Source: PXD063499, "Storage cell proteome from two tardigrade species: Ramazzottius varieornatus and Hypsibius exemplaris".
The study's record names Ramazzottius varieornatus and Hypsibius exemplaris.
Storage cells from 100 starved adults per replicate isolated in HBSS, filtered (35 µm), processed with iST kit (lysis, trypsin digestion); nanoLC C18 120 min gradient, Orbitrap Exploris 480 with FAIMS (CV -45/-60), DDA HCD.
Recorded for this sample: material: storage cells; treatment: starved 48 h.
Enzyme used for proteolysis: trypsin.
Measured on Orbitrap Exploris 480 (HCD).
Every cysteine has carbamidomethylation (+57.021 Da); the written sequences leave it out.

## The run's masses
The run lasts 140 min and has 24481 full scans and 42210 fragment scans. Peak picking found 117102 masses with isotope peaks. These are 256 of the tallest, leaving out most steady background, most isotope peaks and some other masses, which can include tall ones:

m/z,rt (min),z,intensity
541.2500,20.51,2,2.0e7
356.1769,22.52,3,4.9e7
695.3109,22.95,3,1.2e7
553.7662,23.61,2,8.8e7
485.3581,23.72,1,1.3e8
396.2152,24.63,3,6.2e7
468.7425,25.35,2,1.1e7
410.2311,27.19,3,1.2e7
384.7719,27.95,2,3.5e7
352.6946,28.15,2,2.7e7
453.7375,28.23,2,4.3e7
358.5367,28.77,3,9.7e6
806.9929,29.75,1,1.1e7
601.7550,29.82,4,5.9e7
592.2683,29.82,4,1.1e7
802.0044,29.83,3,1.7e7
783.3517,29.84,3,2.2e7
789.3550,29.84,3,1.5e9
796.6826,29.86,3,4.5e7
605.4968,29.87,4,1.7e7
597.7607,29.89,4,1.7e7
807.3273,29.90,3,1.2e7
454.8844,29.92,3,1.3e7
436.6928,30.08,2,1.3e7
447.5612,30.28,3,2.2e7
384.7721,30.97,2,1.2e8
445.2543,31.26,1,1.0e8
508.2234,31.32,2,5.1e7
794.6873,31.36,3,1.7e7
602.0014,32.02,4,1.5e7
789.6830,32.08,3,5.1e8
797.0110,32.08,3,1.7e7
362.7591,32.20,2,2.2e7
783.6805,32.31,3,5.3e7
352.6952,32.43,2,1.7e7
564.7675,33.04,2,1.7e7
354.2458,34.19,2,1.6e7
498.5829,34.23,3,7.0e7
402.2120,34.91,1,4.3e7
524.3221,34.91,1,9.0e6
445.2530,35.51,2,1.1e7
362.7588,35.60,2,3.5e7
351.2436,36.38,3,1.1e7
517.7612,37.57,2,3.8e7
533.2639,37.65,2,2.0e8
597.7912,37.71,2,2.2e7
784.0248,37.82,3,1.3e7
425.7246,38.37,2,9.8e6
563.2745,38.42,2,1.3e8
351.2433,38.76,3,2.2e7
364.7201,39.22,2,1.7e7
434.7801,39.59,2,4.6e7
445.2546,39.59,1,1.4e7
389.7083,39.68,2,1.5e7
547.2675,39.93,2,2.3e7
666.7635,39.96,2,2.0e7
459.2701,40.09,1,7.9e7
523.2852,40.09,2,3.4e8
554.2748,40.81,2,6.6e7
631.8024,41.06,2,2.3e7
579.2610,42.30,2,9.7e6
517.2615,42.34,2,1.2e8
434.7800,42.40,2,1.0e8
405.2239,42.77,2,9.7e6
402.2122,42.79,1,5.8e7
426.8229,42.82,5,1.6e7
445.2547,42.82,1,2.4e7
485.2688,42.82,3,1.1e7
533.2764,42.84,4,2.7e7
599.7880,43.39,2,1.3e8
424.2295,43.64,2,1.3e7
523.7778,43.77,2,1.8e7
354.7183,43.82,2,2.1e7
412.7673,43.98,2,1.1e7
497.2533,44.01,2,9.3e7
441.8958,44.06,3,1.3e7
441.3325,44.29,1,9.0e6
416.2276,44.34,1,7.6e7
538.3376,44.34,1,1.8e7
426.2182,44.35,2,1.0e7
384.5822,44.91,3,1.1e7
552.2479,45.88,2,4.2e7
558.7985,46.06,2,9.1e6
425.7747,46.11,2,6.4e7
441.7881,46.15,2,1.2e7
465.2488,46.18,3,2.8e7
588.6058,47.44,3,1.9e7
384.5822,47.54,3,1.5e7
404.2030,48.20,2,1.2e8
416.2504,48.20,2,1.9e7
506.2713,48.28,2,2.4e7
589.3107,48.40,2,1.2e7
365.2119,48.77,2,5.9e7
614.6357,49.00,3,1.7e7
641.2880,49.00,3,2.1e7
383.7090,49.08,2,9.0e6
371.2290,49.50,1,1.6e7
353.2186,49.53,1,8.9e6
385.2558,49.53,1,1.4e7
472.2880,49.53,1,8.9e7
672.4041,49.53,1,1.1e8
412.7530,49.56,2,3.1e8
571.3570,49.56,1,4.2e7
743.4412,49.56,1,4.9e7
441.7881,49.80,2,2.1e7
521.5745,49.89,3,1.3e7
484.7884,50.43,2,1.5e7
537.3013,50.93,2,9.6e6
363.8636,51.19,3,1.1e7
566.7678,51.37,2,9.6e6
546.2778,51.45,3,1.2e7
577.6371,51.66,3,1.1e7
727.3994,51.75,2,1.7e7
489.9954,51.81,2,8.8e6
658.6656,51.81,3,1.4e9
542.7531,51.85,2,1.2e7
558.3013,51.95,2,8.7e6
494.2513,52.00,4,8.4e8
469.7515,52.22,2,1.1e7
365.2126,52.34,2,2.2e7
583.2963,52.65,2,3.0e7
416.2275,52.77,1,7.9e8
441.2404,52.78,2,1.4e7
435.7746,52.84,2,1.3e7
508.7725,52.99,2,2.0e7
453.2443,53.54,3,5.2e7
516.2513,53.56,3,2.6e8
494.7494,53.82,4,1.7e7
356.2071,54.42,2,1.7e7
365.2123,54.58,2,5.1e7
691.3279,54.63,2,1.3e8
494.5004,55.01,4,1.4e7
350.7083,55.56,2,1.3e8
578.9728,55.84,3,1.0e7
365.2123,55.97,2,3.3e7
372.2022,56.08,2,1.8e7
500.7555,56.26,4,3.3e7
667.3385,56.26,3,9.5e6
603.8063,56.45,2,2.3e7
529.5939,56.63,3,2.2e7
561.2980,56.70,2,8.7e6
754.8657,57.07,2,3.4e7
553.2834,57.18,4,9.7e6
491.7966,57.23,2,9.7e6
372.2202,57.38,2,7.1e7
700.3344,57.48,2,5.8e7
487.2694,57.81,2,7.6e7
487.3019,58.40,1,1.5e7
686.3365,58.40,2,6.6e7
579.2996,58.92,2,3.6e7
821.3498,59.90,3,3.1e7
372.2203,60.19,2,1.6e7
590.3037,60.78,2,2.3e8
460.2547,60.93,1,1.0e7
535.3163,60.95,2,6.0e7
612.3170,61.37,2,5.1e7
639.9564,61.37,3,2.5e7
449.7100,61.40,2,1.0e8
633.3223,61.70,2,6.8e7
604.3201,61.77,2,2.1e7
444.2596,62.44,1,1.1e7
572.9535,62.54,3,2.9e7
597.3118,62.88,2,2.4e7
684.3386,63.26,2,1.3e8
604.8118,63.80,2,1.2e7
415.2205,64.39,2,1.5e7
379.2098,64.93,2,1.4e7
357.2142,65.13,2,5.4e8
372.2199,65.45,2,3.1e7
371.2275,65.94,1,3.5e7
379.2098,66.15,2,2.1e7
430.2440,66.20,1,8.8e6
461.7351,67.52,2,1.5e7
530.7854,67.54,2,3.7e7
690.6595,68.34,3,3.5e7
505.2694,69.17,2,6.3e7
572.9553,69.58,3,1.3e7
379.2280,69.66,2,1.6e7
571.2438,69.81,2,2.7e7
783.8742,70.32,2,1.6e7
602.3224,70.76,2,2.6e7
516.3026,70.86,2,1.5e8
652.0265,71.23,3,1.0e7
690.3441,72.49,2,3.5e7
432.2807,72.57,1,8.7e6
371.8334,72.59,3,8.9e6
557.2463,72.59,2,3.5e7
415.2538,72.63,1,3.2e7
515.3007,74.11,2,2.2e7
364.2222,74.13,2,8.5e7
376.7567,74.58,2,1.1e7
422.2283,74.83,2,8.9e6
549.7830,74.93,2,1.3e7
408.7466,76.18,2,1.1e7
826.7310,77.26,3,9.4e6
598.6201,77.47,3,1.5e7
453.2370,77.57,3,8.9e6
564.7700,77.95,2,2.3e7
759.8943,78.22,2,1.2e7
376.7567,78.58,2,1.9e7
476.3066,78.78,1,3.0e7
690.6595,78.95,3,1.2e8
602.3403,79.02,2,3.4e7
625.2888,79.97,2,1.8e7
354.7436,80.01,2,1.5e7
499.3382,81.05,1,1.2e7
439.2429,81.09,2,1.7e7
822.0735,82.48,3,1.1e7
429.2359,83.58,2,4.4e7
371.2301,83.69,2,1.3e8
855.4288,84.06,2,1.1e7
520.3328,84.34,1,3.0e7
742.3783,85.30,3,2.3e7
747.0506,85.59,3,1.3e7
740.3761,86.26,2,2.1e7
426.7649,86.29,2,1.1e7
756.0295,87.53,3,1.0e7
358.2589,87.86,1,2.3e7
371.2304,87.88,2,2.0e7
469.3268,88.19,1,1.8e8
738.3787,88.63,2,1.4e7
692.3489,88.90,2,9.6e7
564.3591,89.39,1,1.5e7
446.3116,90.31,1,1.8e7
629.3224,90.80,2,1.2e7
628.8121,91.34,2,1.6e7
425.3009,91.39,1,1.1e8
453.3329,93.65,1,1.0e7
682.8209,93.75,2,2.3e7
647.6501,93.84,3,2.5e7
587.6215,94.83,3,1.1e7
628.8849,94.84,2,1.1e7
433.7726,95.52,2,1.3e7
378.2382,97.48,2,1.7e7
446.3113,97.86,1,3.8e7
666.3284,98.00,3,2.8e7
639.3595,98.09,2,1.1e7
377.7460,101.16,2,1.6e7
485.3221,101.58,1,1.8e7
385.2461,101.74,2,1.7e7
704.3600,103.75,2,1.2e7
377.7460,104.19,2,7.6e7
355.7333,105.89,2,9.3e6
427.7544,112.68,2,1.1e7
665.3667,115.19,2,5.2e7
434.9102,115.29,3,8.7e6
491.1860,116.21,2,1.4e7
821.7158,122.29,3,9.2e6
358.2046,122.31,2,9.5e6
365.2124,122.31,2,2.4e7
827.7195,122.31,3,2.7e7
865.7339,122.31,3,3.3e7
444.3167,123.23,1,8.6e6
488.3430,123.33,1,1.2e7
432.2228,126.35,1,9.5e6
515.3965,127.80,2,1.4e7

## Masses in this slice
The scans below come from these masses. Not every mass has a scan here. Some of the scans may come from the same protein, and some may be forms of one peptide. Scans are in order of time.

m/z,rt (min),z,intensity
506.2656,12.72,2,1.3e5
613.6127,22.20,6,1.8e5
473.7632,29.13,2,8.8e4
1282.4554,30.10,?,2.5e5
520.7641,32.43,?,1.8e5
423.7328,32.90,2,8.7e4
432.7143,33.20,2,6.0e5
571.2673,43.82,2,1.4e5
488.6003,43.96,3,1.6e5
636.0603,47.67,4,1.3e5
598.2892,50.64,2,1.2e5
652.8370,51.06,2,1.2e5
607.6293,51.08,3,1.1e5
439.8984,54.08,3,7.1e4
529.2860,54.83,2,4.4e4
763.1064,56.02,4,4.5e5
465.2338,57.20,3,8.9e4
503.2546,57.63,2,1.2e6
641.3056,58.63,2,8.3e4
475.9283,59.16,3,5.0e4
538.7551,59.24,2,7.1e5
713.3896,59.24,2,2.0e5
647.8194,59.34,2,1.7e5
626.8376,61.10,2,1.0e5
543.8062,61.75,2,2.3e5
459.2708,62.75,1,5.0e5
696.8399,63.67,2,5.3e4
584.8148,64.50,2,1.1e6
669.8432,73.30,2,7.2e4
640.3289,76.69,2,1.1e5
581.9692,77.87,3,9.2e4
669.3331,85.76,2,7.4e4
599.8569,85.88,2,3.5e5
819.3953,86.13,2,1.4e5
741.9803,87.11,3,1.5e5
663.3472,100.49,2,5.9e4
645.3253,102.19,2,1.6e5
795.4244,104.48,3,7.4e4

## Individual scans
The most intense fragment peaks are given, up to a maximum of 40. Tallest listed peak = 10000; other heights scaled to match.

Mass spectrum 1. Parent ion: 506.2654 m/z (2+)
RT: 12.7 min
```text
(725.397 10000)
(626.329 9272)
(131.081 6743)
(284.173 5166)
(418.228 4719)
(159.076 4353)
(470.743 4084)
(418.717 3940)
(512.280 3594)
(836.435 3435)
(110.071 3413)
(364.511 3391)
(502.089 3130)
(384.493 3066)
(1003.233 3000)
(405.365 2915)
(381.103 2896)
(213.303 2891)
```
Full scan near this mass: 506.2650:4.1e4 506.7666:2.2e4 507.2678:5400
Likeliest peptide: ASQVNVEHK - 0.99
Source protein: 40S ribosomal protein S7 (BV898_09825, A0A1W0WLH5)
Annotation: 725.397 [y6]; 626.329 [y5]; 131.081 [a2]; 284.173 [y2]; 418.228 [y7-H2O 2+]; 159.076 [b2]; 470.743 [y8 2+]; 418.717 [y7-NH3 2+]; 512.280 [y4]; 836.435 [y7-NH3]; 110.071 [Imm-H]

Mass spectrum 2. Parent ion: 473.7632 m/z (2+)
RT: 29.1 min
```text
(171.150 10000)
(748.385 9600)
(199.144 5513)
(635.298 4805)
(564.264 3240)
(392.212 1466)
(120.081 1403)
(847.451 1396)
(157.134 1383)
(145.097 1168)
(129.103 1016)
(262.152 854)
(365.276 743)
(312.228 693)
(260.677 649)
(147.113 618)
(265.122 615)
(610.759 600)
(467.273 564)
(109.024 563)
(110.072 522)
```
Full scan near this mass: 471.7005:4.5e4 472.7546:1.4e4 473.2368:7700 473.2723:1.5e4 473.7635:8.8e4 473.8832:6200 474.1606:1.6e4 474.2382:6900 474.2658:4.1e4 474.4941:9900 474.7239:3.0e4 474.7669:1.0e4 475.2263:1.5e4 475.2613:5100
Likeliest peptide: VVLAGDSSAK - 0.99
Source protein: Nascent polypeptide-associated complex subunit alpha-like protein 1 (BV898_04316, A0A1W0X2Q7)
Annotation: 171.150 [a2]; 748.385 [y8]; 199.144 [b2]; 635.298 [y7]; 564.264 [y6]; 392.212 [y4]; 847.451 [y9]; 129.103 [y1-H2O]; 312.228 [b3]; 147.113 [y1]

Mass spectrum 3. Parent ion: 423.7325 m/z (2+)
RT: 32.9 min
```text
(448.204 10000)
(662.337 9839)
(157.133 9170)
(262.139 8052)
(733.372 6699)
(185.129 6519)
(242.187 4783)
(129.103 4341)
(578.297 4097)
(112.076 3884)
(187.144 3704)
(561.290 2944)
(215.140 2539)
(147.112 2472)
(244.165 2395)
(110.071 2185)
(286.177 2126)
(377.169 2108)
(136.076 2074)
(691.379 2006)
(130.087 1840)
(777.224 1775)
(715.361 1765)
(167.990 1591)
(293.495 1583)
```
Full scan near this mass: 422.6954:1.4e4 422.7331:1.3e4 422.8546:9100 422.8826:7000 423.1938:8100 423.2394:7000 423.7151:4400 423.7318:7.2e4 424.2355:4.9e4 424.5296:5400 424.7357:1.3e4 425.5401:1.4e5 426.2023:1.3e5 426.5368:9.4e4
Likeliest peptide: LATIADDK - 0.99
Source protein: Coatomer subunit beta' (BV898_11946, A0A1W0WF89)
Annotation: 448.204 [y4]; 662.337 [y6]; 157.133 [a2]; 262.139 [y2]; 733.372 [y7]; 185.129 [b2]; 129.103 [y1-H2O]; 187.144 [internal TI-CO]; 561.290 [y5]; 215.140 [internal TI]; 147.112 [y1]; 286.177 [b3]; 377.169 [y3]; 130.087 [y1-NH3]; 715.361 [y7-H2O]

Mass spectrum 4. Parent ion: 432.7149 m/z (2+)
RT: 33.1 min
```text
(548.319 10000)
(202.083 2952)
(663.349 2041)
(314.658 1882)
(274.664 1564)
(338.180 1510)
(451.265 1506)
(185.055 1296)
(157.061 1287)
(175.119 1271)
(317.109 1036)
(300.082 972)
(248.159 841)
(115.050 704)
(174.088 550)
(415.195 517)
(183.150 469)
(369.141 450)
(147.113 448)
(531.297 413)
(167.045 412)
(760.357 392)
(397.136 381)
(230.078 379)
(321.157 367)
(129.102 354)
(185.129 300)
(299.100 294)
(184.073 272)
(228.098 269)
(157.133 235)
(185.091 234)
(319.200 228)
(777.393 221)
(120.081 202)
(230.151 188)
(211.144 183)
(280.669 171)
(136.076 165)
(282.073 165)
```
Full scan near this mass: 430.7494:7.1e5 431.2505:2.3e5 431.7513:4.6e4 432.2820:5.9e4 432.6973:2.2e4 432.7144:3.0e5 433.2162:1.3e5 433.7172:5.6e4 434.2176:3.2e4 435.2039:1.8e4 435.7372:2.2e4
Likeliest peptide: SNDPIYR - 0.99
Source protein: WD repeat and SOCS box-containing protein 1 (BV898_12546, A0A1W0WDH8)
Annotation: 548.319 [y4]; 202.083 [b2]; 663.349 [y5]; 274.664 [y4 2+]; 338.180 [y2]; 451.265 [y3]; 185.055 [b2-NH3]; 175.119 [y1]; 317.109 [b3]; 300.082 [b3-NH3]; 174.088 [a2]; 183.150 [internal PI-CO]; 531.297 [y4-NH3]; 760.357 [y6-NH3]; 397.136 [b4-NH3]; 230.078 [internal ND]; 321.157 [y2-NH3]; 299.100 [b3-H2O]; 184.073 [b2-H2O]; 777.393 [y6]; 211.144 [internal PI]; 136.076 [Imm-Y]

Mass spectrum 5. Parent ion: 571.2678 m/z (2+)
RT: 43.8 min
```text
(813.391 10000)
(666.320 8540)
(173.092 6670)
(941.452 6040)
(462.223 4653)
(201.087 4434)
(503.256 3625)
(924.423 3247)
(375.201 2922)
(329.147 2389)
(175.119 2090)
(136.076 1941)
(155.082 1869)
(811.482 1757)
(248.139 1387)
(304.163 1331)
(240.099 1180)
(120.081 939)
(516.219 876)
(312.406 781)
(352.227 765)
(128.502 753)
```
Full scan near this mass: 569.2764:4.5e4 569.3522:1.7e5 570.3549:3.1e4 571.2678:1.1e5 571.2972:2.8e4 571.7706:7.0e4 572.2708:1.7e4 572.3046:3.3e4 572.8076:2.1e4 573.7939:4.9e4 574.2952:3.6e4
Likeliest peptide: AEQFYQAER - 0.99
Source protein: Coatomer subunit beta' (BV898_11946, A0A1W0WF89)
Annotation: 813.391 [y6]; 666.320 [y5]; 173.092 [a2]; 941.452 [y7]; 462.223 [y7-H2O 2+]; 201.087 [b2]; 503.256 [y4]; 924.423 [y7-NH3]; 375.201 [y3]; 329.147 [b3]; 175.119 [y1]; 136.076 [Imm-Y]; 304.163 [y2]; 120.081 [Imm-F]

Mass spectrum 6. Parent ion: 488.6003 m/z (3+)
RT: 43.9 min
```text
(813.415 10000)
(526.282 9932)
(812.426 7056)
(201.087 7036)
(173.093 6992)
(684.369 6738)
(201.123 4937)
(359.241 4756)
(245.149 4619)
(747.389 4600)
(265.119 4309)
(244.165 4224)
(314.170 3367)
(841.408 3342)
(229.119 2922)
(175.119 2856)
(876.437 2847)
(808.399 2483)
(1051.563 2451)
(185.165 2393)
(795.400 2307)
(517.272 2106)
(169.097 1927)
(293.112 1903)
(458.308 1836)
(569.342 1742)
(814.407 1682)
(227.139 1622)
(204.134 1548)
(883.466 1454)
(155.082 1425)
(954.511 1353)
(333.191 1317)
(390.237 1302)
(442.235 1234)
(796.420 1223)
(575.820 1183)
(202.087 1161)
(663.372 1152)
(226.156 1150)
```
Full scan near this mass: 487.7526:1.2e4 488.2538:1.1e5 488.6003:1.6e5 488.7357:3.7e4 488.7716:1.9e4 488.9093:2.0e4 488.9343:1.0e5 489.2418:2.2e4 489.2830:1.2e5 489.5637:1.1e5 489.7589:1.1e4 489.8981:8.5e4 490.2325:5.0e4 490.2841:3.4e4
Likeliest peptide: AELVPASSHSQLPK - 0.99
Source protein: Coatomer subunit beta' (BV898_11946, A0A1W0WF89)
Annotation: 526.282 [y10 2+]; 201.087 [b2]; 173.093 [a2]; 244.165 [y2]; 314.170 [b3]; 1051.563 [y10]; 517.272 [y10-H2O 2+]; 227.139 [y2-NH3]; 883.466 [y8]; 954.511 [y9]; 442.235 [y8 2+]; 796.420 [y7]; 575.820 [y11 2+]; 226.156 [y2-H2O]

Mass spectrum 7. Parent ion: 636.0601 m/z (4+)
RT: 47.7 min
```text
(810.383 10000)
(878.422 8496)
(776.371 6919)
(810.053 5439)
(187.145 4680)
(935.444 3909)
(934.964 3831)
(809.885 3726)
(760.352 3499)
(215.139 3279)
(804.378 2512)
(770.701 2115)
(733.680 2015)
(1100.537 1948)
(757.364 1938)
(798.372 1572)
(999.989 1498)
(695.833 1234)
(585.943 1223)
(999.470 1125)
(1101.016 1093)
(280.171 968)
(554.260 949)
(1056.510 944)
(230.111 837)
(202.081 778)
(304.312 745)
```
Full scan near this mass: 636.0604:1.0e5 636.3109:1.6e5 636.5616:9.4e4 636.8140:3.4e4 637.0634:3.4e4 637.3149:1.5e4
Likeliest peptide: ITGASNELHVEETEQQSEEVRR - 0.99
Source protein: CAHS16 (RvY_18645-1, A0A1D1W6J1, Ramazzottius varieornatus)
Annotation: 810.383 [y21 3+ M+1]; 878.422 [y14 2+]; 776.371 [y20 3+]; 810.053 [y21 3+]; 187.145 [a2]; 934.964 [y15 2+]; 809.885 [y13 2+]; 760.352 [y12 2+]; 215.139 [b2]; 733.680 [y18 3+]; 757.364 [y19 3+]; 695.833 [y11 2+]; 585.943 [y14 3+]; 999.470 [y16 2+]; 280.171 [y4 2+]; 1056.510 [y17 2+]

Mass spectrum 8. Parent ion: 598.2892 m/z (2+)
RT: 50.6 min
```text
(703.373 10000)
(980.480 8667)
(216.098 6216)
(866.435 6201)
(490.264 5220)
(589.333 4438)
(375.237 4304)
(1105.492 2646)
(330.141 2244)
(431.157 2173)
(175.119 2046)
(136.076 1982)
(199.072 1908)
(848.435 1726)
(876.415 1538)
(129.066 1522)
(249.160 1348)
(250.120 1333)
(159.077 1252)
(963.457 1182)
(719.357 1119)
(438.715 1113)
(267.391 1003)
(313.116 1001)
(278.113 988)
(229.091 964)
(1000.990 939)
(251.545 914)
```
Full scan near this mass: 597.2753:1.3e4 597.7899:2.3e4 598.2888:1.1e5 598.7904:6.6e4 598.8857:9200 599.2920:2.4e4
Likeliest peptide: TNNYNVDSLR - 0.99
Source protein: Glycogen [starch] synthase (BV898_08769, A0A1W0WPQ5)
Annotation: 703.373 [y6]; 980.480 [y8]; 216.098 [b2]; 866.435 [y7]; 490.264 [y4]; 589.333 [y5]; 375.237 [y3]; 330.141 [b3]; 175.119 [y1]; 136.076 [Imm-Y]; 199.072 [b2-NH3]; 848.435 [y7-H2O]; 250.120 [internal NY-CO]; 963.457 [y8-NH3]; 313.116 [b3-NH3]; 278.113 [internal NY]; 229.091 [internal NN]

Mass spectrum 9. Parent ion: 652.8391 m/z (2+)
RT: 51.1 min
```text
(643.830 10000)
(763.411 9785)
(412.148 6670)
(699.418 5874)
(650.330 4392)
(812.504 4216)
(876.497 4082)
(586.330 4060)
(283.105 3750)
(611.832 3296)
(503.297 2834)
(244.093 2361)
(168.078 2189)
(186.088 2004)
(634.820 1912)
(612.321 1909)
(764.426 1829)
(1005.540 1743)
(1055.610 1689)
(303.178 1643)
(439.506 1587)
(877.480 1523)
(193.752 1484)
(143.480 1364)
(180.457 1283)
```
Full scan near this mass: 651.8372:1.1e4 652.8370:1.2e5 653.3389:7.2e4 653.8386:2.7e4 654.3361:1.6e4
Likeliest peptide: QGNEIIM[Oxidation]TVQR - 0.90
Source protein: PDZ domain-containing protein (RvY_11047-1, A0A1D1VEU3, Ramazzottius varieornatus)
Annotation: 643.830 [prec-H2O 2+]; 763.411 [y6]; 412.148 [b4-NH3]; 699.418 [y6-CH4SO]; 650.330 [y5]; 812.504 [y7-CH4SO]; 876.497 [y7]; 586.330 [y5-CH4SO]; 283.105 [b3-NH3]; 503.297 [y4]; 244.093 [internal NE]; 168.078 [b2-H2O]; 186.088 [b2]; 1005.540 [y8]; 303.178 [y2]

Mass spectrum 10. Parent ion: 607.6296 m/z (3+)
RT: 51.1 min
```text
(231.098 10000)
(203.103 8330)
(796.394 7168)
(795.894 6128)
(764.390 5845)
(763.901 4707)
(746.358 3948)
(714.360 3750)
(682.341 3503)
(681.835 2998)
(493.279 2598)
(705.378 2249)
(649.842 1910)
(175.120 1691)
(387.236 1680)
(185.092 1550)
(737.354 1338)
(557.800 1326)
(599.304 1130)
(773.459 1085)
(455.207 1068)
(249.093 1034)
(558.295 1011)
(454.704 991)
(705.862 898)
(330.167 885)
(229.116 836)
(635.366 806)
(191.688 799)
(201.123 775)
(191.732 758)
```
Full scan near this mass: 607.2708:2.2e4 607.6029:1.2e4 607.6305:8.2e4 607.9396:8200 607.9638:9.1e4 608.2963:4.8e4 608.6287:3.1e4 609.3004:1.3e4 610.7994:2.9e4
Likeliest peptide: TEVETM[Oxidation]EPDTEVLRR - 0.99
Source protein: Glycogen [starch] synthase (BV898_08769, A0A1W0WPQ5)
Annotation: 231.098 [b2]; 203.103 [a2]; 796.394 [y13 2+ M+1]; 795.894 [y13 2+]; 746.358 [y12 2+]; 714.360 [y12-CH4SO 2+]; 682.341 [y11 2+ M+1]; 681.835 [y11 2+]; 493.279 [y8 2+]; 649.842 [y11-CH4SO 2+]; 175.120 [y1]; 387.236 [y6 2+]; 737.354 [y12-H2O 2+]; 557.800 [y9 2+]; 773.459 [y6]; 249.093 [internal TM[Oxidation]]; 330.167 [b3]

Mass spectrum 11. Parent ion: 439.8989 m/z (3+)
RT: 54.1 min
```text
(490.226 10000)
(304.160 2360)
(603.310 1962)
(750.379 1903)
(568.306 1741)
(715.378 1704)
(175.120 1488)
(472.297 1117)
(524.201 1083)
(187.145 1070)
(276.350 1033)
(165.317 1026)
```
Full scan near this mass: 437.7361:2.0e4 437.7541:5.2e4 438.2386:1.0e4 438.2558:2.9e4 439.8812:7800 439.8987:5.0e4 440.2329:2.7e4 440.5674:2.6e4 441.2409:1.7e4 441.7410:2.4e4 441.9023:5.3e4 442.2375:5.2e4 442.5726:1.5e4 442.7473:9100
Likeliest peptide: LKNPDFLGEER - 0.99
Source protein: Nascent polypeptide-associated complex subunit alpha-like protein 1 (BV898_04316, A0A1W0X2Q7)
Annotation: 490.226 [y4]; 304.160 [y2]; 603.310 [y5]; 750.379 [y6]; 568.306 [b5]; 715.378 [b6]; 175.120 [y1]

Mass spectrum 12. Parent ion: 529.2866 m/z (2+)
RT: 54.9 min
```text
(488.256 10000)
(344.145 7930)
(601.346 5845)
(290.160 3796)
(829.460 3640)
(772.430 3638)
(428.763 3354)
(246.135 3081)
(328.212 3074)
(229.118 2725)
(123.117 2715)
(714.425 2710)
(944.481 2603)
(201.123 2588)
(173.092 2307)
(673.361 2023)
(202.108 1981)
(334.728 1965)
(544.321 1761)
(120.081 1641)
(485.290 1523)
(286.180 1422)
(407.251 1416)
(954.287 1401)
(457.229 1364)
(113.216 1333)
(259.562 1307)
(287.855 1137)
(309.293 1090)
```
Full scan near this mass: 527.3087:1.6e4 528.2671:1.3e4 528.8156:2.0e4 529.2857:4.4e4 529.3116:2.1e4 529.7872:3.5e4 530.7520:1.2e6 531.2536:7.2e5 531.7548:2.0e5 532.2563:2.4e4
Likeliest peptide: LDDLIAQNR - 0.99
Source protein: Signal recognition particle subunit SRP68 (RvY_19242-1, A0A1D1W8S7, Ramazzottius varieornatus)
Annotation: 488.256 [y4]; 344.145 [b3]; 601.346 [y5]; 829.460 [y7]; 229.118 [b2]; 714.425 [y6]; 944.481 [y8]; 201.123 [a2]; 457.229 [b4]

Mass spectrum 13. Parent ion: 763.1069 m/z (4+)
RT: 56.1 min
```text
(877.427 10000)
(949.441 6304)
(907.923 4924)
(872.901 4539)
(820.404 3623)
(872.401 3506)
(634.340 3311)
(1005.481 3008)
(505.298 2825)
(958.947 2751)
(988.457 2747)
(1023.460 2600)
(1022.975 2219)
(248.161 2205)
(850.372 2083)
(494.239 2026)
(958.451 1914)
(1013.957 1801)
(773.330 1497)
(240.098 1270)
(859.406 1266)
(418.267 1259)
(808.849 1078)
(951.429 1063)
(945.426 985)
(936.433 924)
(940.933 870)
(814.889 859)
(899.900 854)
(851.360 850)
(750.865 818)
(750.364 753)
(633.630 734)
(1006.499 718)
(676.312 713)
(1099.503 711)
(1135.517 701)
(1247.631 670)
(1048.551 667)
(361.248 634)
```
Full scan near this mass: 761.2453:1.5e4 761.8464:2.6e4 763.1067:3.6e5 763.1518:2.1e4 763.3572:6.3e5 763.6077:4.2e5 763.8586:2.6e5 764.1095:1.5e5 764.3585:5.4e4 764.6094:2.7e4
Likeliest peptide: VVVNVNHAVDAEHDEDATEQGGEESGLTK - 0.99
Source protein: Conserved regulator of innate immunity protein 3 (BV898_08435, A0A1W0WQN9)
Annotation: 877.427 [y9]; 949.441 [b18-H2O 2+]; 907.923 [b17 2+]; 872.901 [b16 2+ M+1]; 820.404 [y8]; 872.401 [b16 2+]; 634.340 [y6]; 1005.481 [y10]; 505.298 [y5]; 958.947 [b18 2+ M+1]; 988.457 [y10-NH3]; 1022.975 [b19 2+]; 248.161 [y2]; 494.239 [y10-H2O 2+]; 958.451 [b18 2+]; 1013.957 [b19-H2O 2+]; 859.406 [y9-H2O]; 418.267 [y4]; 814.889 [b15 2+]; 750.865 [b14 2+ M+1]; 750.364 [b14 2+]; 1135.517 [b22-NH3 2+]; 1247.631 [b12]; 361.248 [y3]

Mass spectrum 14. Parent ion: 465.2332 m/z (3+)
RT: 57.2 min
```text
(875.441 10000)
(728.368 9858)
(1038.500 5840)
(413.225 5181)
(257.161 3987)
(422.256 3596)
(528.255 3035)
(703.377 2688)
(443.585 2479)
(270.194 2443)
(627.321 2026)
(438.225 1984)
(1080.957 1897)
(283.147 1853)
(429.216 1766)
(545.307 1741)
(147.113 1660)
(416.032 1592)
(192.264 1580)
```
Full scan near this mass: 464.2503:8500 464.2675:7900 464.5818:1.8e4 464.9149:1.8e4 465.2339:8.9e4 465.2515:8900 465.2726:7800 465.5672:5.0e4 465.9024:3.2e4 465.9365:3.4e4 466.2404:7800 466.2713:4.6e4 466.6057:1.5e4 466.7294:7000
Likeliest peptide: AGGGIYFTVDHTR - 0.99
Source protein: Probable imidazolonepropionase (BV898_14633, A0A9X6RJP1)
Annotation: 875.441 [y7]; 728.368 [y6]; 1038.500 [y8]; 413.225 [y3]; 528.255 [y4]; 627.321 [y5]; 438.225 [y7 2+]; 429.216 [y7-H2O 2+]

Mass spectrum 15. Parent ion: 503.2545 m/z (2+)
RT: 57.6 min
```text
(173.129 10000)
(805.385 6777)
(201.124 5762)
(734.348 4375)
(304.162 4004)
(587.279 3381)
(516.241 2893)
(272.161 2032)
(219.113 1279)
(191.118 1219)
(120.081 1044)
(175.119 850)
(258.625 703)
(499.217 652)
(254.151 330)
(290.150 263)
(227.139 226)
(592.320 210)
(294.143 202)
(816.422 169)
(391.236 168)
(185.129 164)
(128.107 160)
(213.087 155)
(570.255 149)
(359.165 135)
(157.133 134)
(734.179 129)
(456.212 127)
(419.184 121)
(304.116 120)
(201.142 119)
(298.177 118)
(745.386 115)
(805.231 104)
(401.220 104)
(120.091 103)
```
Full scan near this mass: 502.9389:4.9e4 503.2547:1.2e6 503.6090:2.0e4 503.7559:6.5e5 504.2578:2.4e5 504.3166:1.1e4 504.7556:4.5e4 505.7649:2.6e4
Likeliest peptide: SLAFAPDER - 0.99
Source protein: WD repeat and SOCS box-containing protein 1 (BV898_12546, A0A1W0WDH8)
Annotation: 173.129 [a2]; 805.385 [y7]; 201.124 [b2]; 734.348 [y6]; 304.162 [y2]; 587.279 [y5]; 516.241 [y4]; 272.161 [b3]; 219.113 [internal AF]; 191.118 [internal AF-CO]; 120.081 [Imm-F]; 175.119 [y1]; 258.625 [y4 2+]; 499.217 [y4-NH3]; 254.151 [b3-H2O]; 290.150 [internal AFA]; 294.143 [y5 2+]; 185.129 [internal LA]; 213.087 [internal PD]; 570.255 [y5-NH3]; 359.165 [y6-NH3 2+]; 157.133 [internal LA-CO]; 401.220 [b4-H2O]

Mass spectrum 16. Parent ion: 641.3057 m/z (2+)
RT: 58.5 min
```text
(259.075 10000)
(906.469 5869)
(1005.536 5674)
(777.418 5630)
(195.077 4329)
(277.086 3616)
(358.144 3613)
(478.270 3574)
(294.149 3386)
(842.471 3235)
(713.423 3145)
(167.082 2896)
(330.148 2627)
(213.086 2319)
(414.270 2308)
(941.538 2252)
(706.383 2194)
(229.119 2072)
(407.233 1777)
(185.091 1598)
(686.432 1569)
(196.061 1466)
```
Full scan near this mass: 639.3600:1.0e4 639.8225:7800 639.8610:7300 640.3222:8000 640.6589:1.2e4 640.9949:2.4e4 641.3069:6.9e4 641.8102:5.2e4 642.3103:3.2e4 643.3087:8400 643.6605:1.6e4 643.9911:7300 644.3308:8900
Likeliest peptide: EM[Oxidation]VEADIALM[Oxidation]K - 0.99
Source protein: GDP-mannose 4,6 dehydratase (RvY_06803-1, A0A1D1V9D7, Ramazzottius varieornatus)
Annotation: 259.075 [b2-H2O]; 906.469 [y8]; 1005.536 [y9]; 777.418 [y7]; 277.086 [b2]; 358.144 [b3-H2O]; 478.270 [y4]; 294.149 [y2]; 713.423 [y7-CH4SO]; 213.086 [b2-CH4SO]; 414.270 [y4-CH4SO]; 941.538 [y9-CH4SO]; 706.383 [y6]; 229.119 [internal VE]; 407.233 [y3]

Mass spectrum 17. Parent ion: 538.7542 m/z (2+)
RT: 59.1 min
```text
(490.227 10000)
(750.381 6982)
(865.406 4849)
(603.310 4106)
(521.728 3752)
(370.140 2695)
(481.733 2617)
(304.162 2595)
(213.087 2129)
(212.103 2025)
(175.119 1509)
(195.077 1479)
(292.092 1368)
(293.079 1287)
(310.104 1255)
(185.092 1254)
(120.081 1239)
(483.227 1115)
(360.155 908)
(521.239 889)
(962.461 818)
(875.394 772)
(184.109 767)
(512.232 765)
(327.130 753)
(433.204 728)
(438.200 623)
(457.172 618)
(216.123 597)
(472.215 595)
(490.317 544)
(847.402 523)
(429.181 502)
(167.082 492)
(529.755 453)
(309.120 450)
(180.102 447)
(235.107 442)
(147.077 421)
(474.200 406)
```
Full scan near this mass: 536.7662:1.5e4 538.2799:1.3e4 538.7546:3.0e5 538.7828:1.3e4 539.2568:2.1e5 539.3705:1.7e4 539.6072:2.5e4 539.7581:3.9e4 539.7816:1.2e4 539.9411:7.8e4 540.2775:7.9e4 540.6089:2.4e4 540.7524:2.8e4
Against scan 11, the neutral mass is about 241.18 Da lighter. Shared peaks include scan 11's y1, y2, y4, y5 and y6. Shifted by that mass: that scan's b5 to 327.130 (b3 here), b6 to 474.200 (b4 here).
Likeliest peptide: NPDFLGEER - 0.99
Source protein: Nascent polypeptide-associated complex subunit alpha-like protein 1 (BV898_04316, A0A1W0X2Q7)
Annotation: 490.227 [y4]; 750.381 [y6]; 865.406 [y7]; 603.310 [y5]; 481.733 [y8 2+]; 304.162 [y2]; 213.087 [internal PD]; 212.103 [b2]; 175.119 [y1]; 195.077 [b2-NH3]; 310.104 [b3-NH3]; 185.092 [internal PD-CO]; 120.081 [Imm-F]; 360.155 [internal PDF]; 962.461 [y8]; 184.109 [a2]; 327.130 [b3]; 433.204 [y3]; 457.172 [b4-NH3]; 472.215 [y4-H2O]; 847.402 [y7-H2O]; 529.755 [prec-H2O 2+]; 309.120 [b3-H2O]; 474.200 [b4]

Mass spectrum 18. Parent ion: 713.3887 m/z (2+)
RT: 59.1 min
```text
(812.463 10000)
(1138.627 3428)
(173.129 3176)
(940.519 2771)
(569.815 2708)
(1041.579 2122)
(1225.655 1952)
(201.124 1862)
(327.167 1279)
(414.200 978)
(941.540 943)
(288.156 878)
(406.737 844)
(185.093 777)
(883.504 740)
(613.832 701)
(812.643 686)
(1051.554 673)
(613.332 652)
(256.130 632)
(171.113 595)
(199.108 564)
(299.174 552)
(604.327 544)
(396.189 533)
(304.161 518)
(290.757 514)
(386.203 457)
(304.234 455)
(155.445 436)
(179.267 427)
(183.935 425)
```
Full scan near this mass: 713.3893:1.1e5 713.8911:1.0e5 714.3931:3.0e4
Likeliest peptide: TVSPTGAPAQLVER - 0.99
Source protein: S-methyl-5'-thioadenosine phosphorylase (BV898_13417, A0A1W0WAQ8)
Annotation: 812.463 [y7]; 1138.627 [y11]; 173.129 [a2]; 940.519 [y9]; 569.815 [y11 2+]; 1041.579 [y10]; 1225.655 [y12]; 201.124 [b2]; 327.167 [internal PTGA]; 288.156 [b3]; 406.737 [y7 2+]; 185.093 [internal SP]; 883.504 [y8]; 613.832 [y12 2+ M+1]; 613.332 [y12 2+]; 256.130 [internal PTG]; 171.113 [internal PT-CO]; 199.108 [internal PT]; 604.327 [y12-H2O 2+]; 304.161 [y2]; 386.203 [y3-NH3]

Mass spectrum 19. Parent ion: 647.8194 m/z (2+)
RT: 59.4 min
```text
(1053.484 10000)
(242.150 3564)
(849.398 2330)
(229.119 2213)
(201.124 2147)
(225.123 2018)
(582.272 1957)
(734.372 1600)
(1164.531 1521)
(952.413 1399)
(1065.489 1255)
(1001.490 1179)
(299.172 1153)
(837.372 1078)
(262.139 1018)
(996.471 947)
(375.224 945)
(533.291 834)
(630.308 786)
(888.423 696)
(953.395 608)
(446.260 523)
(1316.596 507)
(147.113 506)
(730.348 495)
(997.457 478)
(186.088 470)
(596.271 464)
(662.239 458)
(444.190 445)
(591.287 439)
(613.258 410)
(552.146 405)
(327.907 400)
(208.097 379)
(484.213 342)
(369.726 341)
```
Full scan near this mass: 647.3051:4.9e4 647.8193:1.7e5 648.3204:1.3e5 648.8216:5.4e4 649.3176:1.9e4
Likeliest peptide: LQGFDSNSALDK - 0.99
Source protein: Glycogen [starch] synthase (BV898_08769, A0A1W0WPQ5)
Annotation: 1053.484 [y10]; 242.150 [b2]; 849.398 [y8]; 229.119 [internal LD]; 201.124 [internal LD-CO]; 225.123 [b2-NH3]; 582.272 [y11-H2O 2+]; 734.372 [y7]; 1164.531 [y11-NH3]; 299.172 [b3]; 262.139 [y2]; 996.471 [y9]; 375.224 [y3]; 533.291 [y5]; 630.308 [y6-NH3]; 446.260 [y4]; 147.113 [y1]; 186.088 [internal QG]

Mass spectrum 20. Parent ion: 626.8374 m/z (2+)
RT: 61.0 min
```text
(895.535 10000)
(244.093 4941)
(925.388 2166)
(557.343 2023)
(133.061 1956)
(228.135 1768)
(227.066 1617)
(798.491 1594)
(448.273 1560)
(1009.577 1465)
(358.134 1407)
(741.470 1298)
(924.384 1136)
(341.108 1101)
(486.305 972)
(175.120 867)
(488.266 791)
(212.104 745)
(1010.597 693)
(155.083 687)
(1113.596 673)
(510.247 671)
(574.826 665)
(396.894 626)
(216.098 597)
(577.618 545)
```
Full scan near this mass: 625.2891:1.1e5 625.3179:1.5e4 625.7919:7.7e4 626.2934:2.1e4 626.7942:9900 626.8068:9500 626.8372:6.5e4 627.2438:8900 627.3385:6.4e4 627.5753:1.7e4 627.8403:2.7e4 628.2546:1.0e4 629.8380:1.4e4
Likeliest peptide: DQNPGLAAPTIR - 0.99
Source protein: NADH dehydrogenase [ubiquinone] iron-sulfur protein 3, mitochondrial (BV898_09819, A0A1W0WLH8)
Annotation: 895.535 [y9]; 244.093 [b2]; 557.343 [y5]; 227.066 [b2-NH3]; 798.491 [y8]; 448.273 [y9 2+]; 1009.577 [y10]; 358.134 [b3]; 741.470 [y7]; 341.108 [b3-NH3]; 486.305 [y4]; 175.120 [y1]; 212.104 [internal NP]; 155.083 [internal PG]; 216.098 [a2]

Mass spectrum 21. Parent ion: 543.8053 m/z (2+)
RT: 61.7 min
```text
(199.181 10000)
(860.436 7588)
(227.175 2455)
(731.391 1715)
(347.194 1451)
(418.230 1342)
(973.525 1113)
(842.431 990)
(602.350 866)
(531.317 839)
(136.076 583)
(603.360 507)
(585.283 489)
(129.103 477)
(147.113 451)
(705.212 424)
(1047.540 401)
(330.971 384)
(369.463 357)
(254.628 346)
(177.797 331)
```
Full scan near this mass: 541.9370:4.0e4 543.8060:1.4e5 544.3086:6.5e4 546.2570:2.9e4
Likeliest peptide: LIEEALAAEK - 0.99
Source protein: Coatomer subunit beta' (BV898_11946, A0A1W0WF89)
Annotation: 199.181 [a2]; 860.436 [y8]; 227.175 [b2]; 731.391 [y7]; 347.194 [y3]; 418.230 [y4]; 973.525 [y9]; 842.431 [y8-H2O]; 602.350 [y6]; 531.317 [y5]; 129.103 [y1-H2O]; 147.113 [y1]

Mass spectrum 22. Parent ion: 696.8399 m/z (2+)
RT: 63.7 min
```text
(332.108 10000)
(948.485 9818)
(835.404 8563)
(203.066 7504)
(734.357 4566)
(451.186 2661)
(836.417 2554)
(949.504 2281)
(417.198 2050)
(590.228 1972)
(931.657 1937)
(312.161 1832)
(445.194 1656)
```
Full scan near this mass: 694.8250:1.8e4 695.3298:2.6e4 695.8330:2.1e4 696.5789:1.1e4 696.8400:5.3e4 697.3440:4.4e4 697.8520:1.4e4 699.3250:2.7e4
Likeliest peptide: SDELLTEEETVK - 0.90
Source protein: Glycogen [starch] synthase (BV898_08769, A0A1W0WPQ5)
Annotation: 332.108 [b3]; 948.485 [y8]; 835.404 [y7]; 203.066 [b2]; 734.357 [y6]; 417.198 [a4]; 445.194 [b4]

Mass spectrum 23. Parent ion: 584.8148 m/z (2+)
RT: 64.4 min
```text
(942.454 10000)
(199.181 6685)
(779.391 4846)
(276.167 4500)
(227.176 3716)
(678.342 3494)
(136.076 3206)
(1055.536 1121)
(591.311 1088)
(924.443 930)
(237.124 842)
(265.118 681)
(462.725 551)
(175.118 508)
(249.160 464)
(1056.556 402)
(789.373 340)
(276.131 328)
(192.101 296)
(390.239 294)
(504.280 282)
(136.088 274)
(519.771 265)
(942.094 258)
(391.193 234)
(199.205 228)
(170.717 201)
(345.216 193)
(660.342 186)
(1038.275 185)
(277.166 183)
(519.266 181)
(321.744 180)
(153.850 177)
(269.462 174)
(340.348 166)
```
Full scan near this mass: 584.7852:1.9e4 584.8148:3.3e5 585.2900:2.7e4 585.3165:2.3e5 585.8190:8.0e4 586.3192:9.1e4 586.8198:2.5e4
Likeliest peptide: LLYTSSLDTR - 0.99
Source protein: WD repeat and SOCS box-containing protein 1 (BV898_12546, A0A1W0WDH8)
Annotation: 942.454 [y8]; 199.181 [a2]; 779.391 [y7]; 276.167 [y2]; 227.176 [b2]; 678.342 [y6]; 136.076 [Imm-Y]; 1055.536 [y9]; 591.311 [y5]; 924.443 [y8-H2O]; 237.124 [internal YT-CO]; 265.118 [internal YT]; 462.725 [y8-H2O 2+]; 175.118 [y1]; 390.239 [b3]; 504.280 [y4]; 391.193 [y3]; 519.266 [y9-H2O 2+]

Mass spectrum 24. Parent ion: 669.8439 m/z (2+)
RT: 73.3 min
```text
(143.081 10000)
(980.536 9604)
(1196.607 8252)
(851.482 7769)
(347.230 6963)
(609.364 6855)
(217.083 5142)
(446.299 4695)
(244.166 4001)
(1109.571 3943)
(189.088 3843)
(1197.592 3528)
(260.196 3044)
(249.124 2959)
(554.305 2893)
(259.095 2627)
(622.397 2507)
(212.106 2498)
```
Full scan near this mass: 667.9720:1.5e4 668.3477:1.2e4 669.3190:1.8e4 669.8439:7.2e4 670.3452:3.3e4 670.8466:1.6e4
Likeliest peptide: AASEEELYVSLK - 0.99
Source protein: Probable imidazolonepropionase (BV898_14633, A0A9X6RJP1)
Annotation: 143.081 [b2]; 980.536 [y8]; 1196.607 [y10]; 851.482 [y7]; 347.230 [y3]; 609.364 [y5]; 217.083 [internal SE]; 446.299 [y4]; 1109.571 [y9]; 189.088 [internal SE-CO]; 260.196 [y2]; 259.095 [internal EE]; 212.106 [b3-H2O]

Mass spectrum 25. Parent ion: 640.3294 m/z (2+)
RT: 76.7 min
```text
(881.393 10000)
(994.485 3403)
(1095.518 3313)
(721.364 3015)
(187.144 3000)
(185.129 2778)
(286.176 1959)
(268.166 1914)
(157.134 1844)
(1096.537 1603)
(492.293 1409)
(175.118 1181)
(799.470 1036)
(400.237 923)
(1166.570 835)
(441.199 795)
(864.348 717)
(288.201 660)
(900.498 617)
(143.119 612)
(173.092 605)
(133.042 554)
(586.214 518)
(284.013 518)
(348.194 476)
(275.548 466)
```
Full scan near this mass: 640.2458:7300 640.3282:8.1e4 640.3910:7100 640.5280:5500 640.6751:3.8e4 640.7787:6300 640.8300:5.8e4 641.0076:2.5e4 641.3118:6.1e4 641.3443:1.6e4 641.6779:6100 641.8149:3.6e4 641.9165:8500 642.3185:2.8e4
Likeliest peptide: LATICNDGFLR - 0.99
Source protein: WD repeat and SOCS box-containing protein 1 (BV898_12546, A0A1W0WDH8)
Annotation: 881.393 [y7]; 994.485 [y8]; 1095.518 [y9]; 721.364 [y6]; 185.129 [b2]; 286.176 [b3]; 268.166 [b3-H2O]; 157.134 [a2]; 492.293 [y4]; 175.118 [y1]; 1166.570 [y10]; 441.199 [y7 2+]; 288.201 [y2]; 173.092 [internal AT]; 133.042 [Imm-C(cam)]

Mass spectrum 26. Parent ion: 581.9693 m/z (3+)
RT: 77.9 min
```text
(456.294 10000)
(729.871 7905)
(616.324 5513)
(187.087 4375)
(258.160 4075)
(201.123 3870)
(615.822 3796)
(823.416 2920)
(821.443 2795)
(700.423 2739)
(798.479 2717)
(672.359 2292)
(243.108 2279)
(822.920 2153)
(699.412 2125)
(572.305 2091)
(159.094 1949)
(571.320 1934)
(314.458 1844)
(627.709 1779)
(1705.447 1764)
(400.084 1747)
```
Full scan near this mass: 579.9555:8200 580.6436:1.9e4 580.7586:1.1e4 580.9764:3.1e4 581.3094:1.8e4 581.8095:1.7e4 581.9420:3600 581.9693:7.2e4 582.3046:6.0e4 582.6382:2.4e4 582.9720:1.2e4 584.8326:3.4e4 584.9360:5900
Likeliest peptide: VWDISSEEVKDPIAR - 0.99
Source protein: WD repeat and SOCS box-containing protein 1 (BV898_12546, A0A1W0WDH8)
Annotation: 456.294 [y4]; 729.871 [y13 2+]; 616.324 [y11 2+ M+1]; 258.160 [a2]; 201.123 [internal IS]; 615.822 [y11 2+]; 823.416 [y14 2+ M+1]; 798.479 [y7]; 672.359 [y12 2+]; 822.920 [y14 2+]; 699.412 [y6]; 572.305 [y10 2+]; 159.094 [Imm-W]; 571.320 [y5]

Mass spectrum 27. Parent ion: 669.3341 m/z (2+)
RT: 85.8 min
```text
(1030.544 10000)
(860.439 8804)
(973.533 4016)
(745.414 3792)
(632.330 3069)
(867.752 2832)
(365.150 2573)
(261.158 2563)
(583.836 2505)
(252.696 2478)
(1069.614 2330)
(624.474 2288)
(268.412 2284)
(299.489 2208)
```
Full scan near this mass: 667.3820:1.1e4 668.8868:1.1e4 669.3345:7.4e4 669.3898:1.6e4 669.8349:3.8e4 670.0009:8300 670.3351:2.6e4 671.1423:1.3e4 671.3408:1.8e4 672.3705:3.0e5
Likeliest peptide: SGYGLDLENELK - 0.90
Source protein: Probable imidazolonepropionase (BV898_14633, A0A9X6RJP1)
Annotation: 1030.544 [y9]; 860.439 [y7]; 973.533 [y8]; 745.414 [y6]; 632.330 [y5]; 365.150 [b4]

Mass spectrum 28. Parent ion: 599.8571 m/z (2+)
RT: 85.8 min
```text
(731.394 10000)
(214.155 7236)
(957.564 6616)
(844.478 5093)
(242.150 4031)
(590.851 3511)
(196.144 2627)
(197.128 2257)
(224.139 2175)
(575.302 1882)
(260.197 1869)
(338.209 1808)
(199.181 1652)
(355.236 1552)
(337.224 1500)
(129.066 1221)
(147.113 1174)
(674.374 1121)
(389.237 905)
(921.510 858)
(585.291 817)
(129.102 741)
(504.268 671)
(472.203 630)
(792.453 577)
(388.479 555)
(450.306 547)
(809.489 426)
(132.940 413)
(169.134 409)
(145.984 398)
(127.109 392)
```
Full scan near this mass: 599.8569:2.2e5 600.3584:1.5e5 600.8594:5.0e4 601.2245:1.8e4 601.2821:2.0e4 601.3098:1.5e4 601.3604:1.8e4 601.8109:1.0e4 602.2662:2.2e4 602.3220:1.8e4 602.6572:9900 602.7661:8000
Likeliest peptide: QILIGVADELK - 0.99
Source protein: S-methyl-5'-thioadenosine phosphorylase (BV898_13417, A0A1W0WAQ8)
Annotation: 731.394 [y7]; 214.155 [a2]; 957.564 [y9]; 844.478 [y8]; 242.150 [b2]; 590.851 [prec-H2O 2+]; 224.139 [b2-H2O]; 575.302 [y5]; 260.197 [y2]; 338.209 [b3-NH3]; 355.236 [b3]; 337.224 [b3-H2O]; 147.113 [y1]; 674.374 [y6]; 389.237 [y3]; 921.510 [b9-H2O]; 129.102 [y1-H2O]; 504.268 [y4]; 450.306 [b4-H2O]

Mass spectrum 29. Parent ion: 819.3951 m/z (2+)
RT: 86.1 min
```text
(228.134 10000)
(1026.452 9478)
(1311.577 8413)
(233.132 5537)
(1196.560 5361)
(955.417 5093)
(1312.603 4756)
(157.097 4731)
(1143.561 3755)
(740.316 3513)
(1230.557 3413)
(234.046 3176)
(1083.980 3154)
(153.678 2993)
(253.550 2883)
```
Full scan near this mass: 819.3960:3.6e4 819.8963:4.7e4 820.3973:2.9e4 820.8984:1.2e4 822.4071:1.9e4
Likeliest peptide: VGAVDGLASQWDYEK - 0.99
Source protein: Cytochrome c oxidase subunit 4 (BV898_02392, A0A1W0X800)
Annotation: 228.134 [b3]; 1026.452 [y8]; 1311.577 [y11]; 1196.560 [y10]; 955.417 [y7]; 157.097 [b2]

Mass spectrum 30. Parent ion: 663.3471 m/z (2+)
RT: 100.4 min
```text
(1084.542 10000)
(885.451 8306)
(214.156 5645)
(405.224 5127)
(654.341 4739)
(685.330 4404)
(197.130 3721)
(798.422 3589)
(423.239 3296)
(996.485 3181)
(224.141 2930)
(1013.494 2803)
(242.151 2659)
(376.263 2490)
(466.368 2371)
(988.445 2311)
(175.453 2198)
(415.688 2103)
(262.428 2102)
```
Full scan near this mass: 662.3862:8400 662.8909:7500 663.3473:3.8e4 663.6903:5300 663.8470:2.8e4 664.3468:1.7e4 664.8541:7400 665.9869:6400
Likeliest peptide: QLAQSLFDFTR - 0.99
Source protein: Glycogen [starch] synthase (BV898_08769, A0A1W0WPQ5)
Annotation: 1084.542 [y9]; 885.451 [y7]; 214.156 [a2]; 405.224 [y3-H2O]; 654.341 [prec-H2O 2+]; 685.330 [y5]; 798.422 [y6]; 423.239 [y3]; 996.485 [y8-NH3]; 224.141 [b2-H2O]; 1013.494 [y8]; 242.151 [b2]

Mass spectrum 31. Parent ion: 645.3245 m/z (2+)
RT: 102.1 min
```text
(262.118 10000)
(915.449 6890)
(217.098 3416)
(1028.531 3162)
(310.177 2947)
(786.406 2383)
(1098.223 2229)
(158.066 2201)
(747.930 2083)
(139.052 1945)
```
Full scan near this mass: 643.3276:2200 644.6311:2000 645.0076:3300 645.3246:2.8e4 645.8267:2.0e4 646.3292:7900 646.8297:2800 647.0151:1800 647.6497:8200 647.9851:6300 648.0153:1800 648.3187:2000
Likeliest peptide: FNIEEFSIYK - 0.90
Source protein: Conserved regulator of innate immunity protein 3 (BV898_08435, A0A1W0WQN9)
Annotation: 262.118 [b2]; 915.449 [y7]; 1028.531 [y8]; 310.177 [y2]; 786.406 [y6]

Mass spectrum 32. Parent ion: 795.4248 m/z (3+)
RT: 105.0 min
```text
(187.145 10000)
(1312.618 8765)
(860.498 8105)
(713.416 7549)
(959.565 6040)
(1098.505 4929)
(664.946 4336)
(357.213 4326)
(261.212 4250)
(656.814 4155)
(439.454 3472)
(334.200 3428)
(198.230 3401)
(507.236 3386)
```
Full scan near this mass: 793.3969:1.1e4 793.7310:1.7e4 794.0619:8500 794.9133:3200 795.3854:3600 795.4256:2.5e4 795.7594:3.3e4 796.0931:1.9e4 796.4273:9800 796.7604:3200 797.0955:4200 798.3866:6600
Likeliest peptide: TLTAVHENM[Oxidation]LADIVFPAEIVGK - 0.60; alternatively none of these - 0.40
Source protein: 40S ribosomal protein S7 (BV898_09825, A0A1W0WLH5), if the peptide is right
Annotation: 187.145 [a2]; 1312.618 [b12]; 860.498 [y8]; 713.416 [y7]; 959.565 [y9]; 357.213 [y7 2+]; 656.814 [b12 2+]; 507.236 [b9 2+]

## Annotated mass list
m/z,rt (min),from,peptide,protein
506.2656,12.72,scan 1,ASQVNVEHK,40S ribosomal protein S7 (A0A1W0WLH5)
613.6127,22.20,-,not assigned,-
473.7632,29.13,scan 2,VVLAGDSSAK,Nascent polypeptide-associated complex subunit alpha-like protein 1 (A0A1W0X2Q7)
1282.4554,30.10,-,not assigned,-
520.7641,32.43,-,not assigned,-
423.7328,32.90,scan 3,LATIADDK,Coatomer subunit beta' (A0A1W0WF89)
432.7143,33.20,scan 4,SNDPIYR,WD repeat and SOCS box-containing protein 1 (A0A1W0WDH8)
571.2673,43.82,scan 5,AEQFYQAER,Coatomer subunit beta' (A0A1W0WF89)
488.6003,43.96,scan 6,AELVPASSHSQLPK,Coatomer subunit beta' (A0A1W0WF89)
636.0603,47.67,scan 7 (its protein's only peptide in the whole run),ITGASNELHVEETEQQSEEVRR,CAHS16 (A0A1D1W6J1) (rests on one peptide)
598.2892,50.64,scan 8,TNNYNVDSLR,Glycogen [starch] synthase (A0A1W0WPQ5)
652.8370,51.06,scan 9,QGNEIIM[Oxidation]TVQR,PDZ domain-containing protein (A0A1D1VEU3)
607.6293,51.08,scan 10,TEVETM[Oxidation]EPDTEVLRR,Glycogen [starch] synthase (A0A1W0WPQ5)
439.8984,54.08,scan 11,LKNPDFLGEER,Nascent polypeptide-associated complex subunit alpha-like protein 1 (A0A1W0X2Q7)
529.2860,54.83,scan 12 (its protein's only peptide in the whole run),LDDLIAQNR,Signal recognition particle subunit SRP68 (A0A1D1W8S7) (rests on one peptide)
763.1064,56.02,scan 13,VVVNVNHAVDAEHDEDATEQGGEESGLTK,Conserved regulator of innate immunity protein 3 (A0A1W0WQN9)
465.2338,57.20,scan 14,AGGGIYFTVDHTR,Probable imidazolonepropionase (A0A9X6RJP1)
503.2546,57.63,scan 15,SLAFAPDER,WD repeat and SOCS box-containing protein 1 (A0A1W0WDH8)
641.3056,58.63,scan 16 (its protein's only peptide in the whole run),EM[Oxidation]VEADIALM[Oxidation]K,"GDP-mannose 4,6 dehydratase (A0A1D1V9D7) (rests on one peptide)"
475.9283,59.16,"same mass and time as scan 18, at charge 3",TVSPTGAPAQLVER,S-methyl-5'-thioadenosine phosphorylase (A0A1W0WAQ8)
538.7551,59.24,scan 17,NPDFLGEER,Nascent polypeptide-associated complex subunit alpha-like protein 1 (A0A1W0X2Q7)
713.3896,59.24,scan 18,TVSPTGAPAQLVER,S-methyl-5'-thioadenosine phosphorylase (A0A1W0WAQ8)
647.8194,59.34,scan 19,LQGFDSNSALDK,Glycogen [starch] synthase (A0A1W0WPQ5)
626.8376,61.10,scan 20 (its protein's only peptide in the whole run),DQNPGLAAPTIR,"NADH dehydrogenase [ubiquinone] iron-sulfur protein 3, mitochondrial (A0A1W0WLH8) (rests on one peptide)"
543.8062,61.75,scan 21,LIEEALAAEK,Coatomer subunit beta' (A0A1W0WF89)
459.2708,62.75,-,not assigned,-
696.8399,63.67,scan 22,SDELLTEEETVK,Glycogen [starch] synthase (A0A1W0WPQ5)
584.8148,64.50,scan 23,LLYTSSLDTR,WD repeat and SOCS box-containing protein 1 (A0A1W0WDH8)
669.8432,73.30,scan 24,AASEEELYVSLK,Probable imidazolonepropionase (A0A9X6RJP1)
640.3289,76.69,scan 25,LATICNDGFLR,WD repeat and SOCS box-containing protein 1 (A0A1W0WDH8)
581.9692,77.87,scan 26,VWDISSEEVKDPIAR,WD repeat and SOCS box-containing protein 1 (A0A1W0WDH8)
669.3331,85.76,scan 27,SGYGLDLENELK,Probable imidazolonepropionase (A0A9X6RJP1)
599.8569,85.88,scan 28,QILIGVADELK,S-methyl-5'-thioadenosine phosphorylase (A0A1W0WAQ8)
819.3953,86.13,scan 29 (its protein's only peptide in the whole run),VGAVDGLASQWDYEK,Cytochrome c oxidase subunit 4 (A0A1W0X800) (rests on one peptide)
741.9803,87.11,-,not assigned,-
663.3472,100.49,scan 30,QLAQSLFDFTR,Glycogen [starch] synthase (A0A1W0WPQ5)
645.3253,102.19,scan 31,FNIEEFSIYK,Conserved regulator of innate immunity protein 3 (A0A1W0WQN9)
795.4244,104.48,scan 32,TLTAVHENM[Oxidation]LADIVFPAEIVGK (uncertain),"40S ribosomal protein S7 (A0A1W0WLH5), if the peptide is right"

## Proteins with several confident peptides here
- Scans 2, 11 and 17: 3 peptides of Nascent polypeptide-associated complex subunit alpha-like protein 1 (BV898_04316, A0A1W0X2Q7). These scans cover residues 2-11 and 161-171 of its 827 residues.
- Scans 3, 5, 6 and 21: 4 peptides of Coatomer subunit beta' (BV898_11946, A0A1W0WF89). These scans cover residues 677-684, 769-791 and 797-806 of its 932 residues.
- Scans 4, 15, 23, 25 and 26: 5 peptides of WD repeat and SOCS box-containing protein 1 (BV898_12546, A0A1W0WDH8). These scans cover residues 25-31, 296-305, 350-375 and 384-392 of its 410 residues.
- Scans 8, 10, 19, 22 and 30: 5 peptides of Glycogen [starch] synthase (BV898_08769, A0A1W0WPQ5). These scans cover residues 165-176, 233-247, 530-539, 574-585 and 724-734 of its 840 residues.
- Scans 13 and 31: 2 peptides of Conserved regulator of innate immunity protein 3 (BV898_08435, A0A1W0WQN9). These scans cover residues 121-149 and 196-205 of its 271 residues.
- Scans 14, 24 and 27: 3 peptides of Probable imidazolonepropionase (BV898_14633, A0A9X6RJP1). These scans cover residues 131-155 and 173-184 of its 425 residues.
- Scans 18 and 28: 2 peptides of S-methyl-5'-thioadenosine phosphorylase (BV898_13417, A0A1W0WAQ8). These scans cover residues 144-154 and 299-312 of its 315 residues.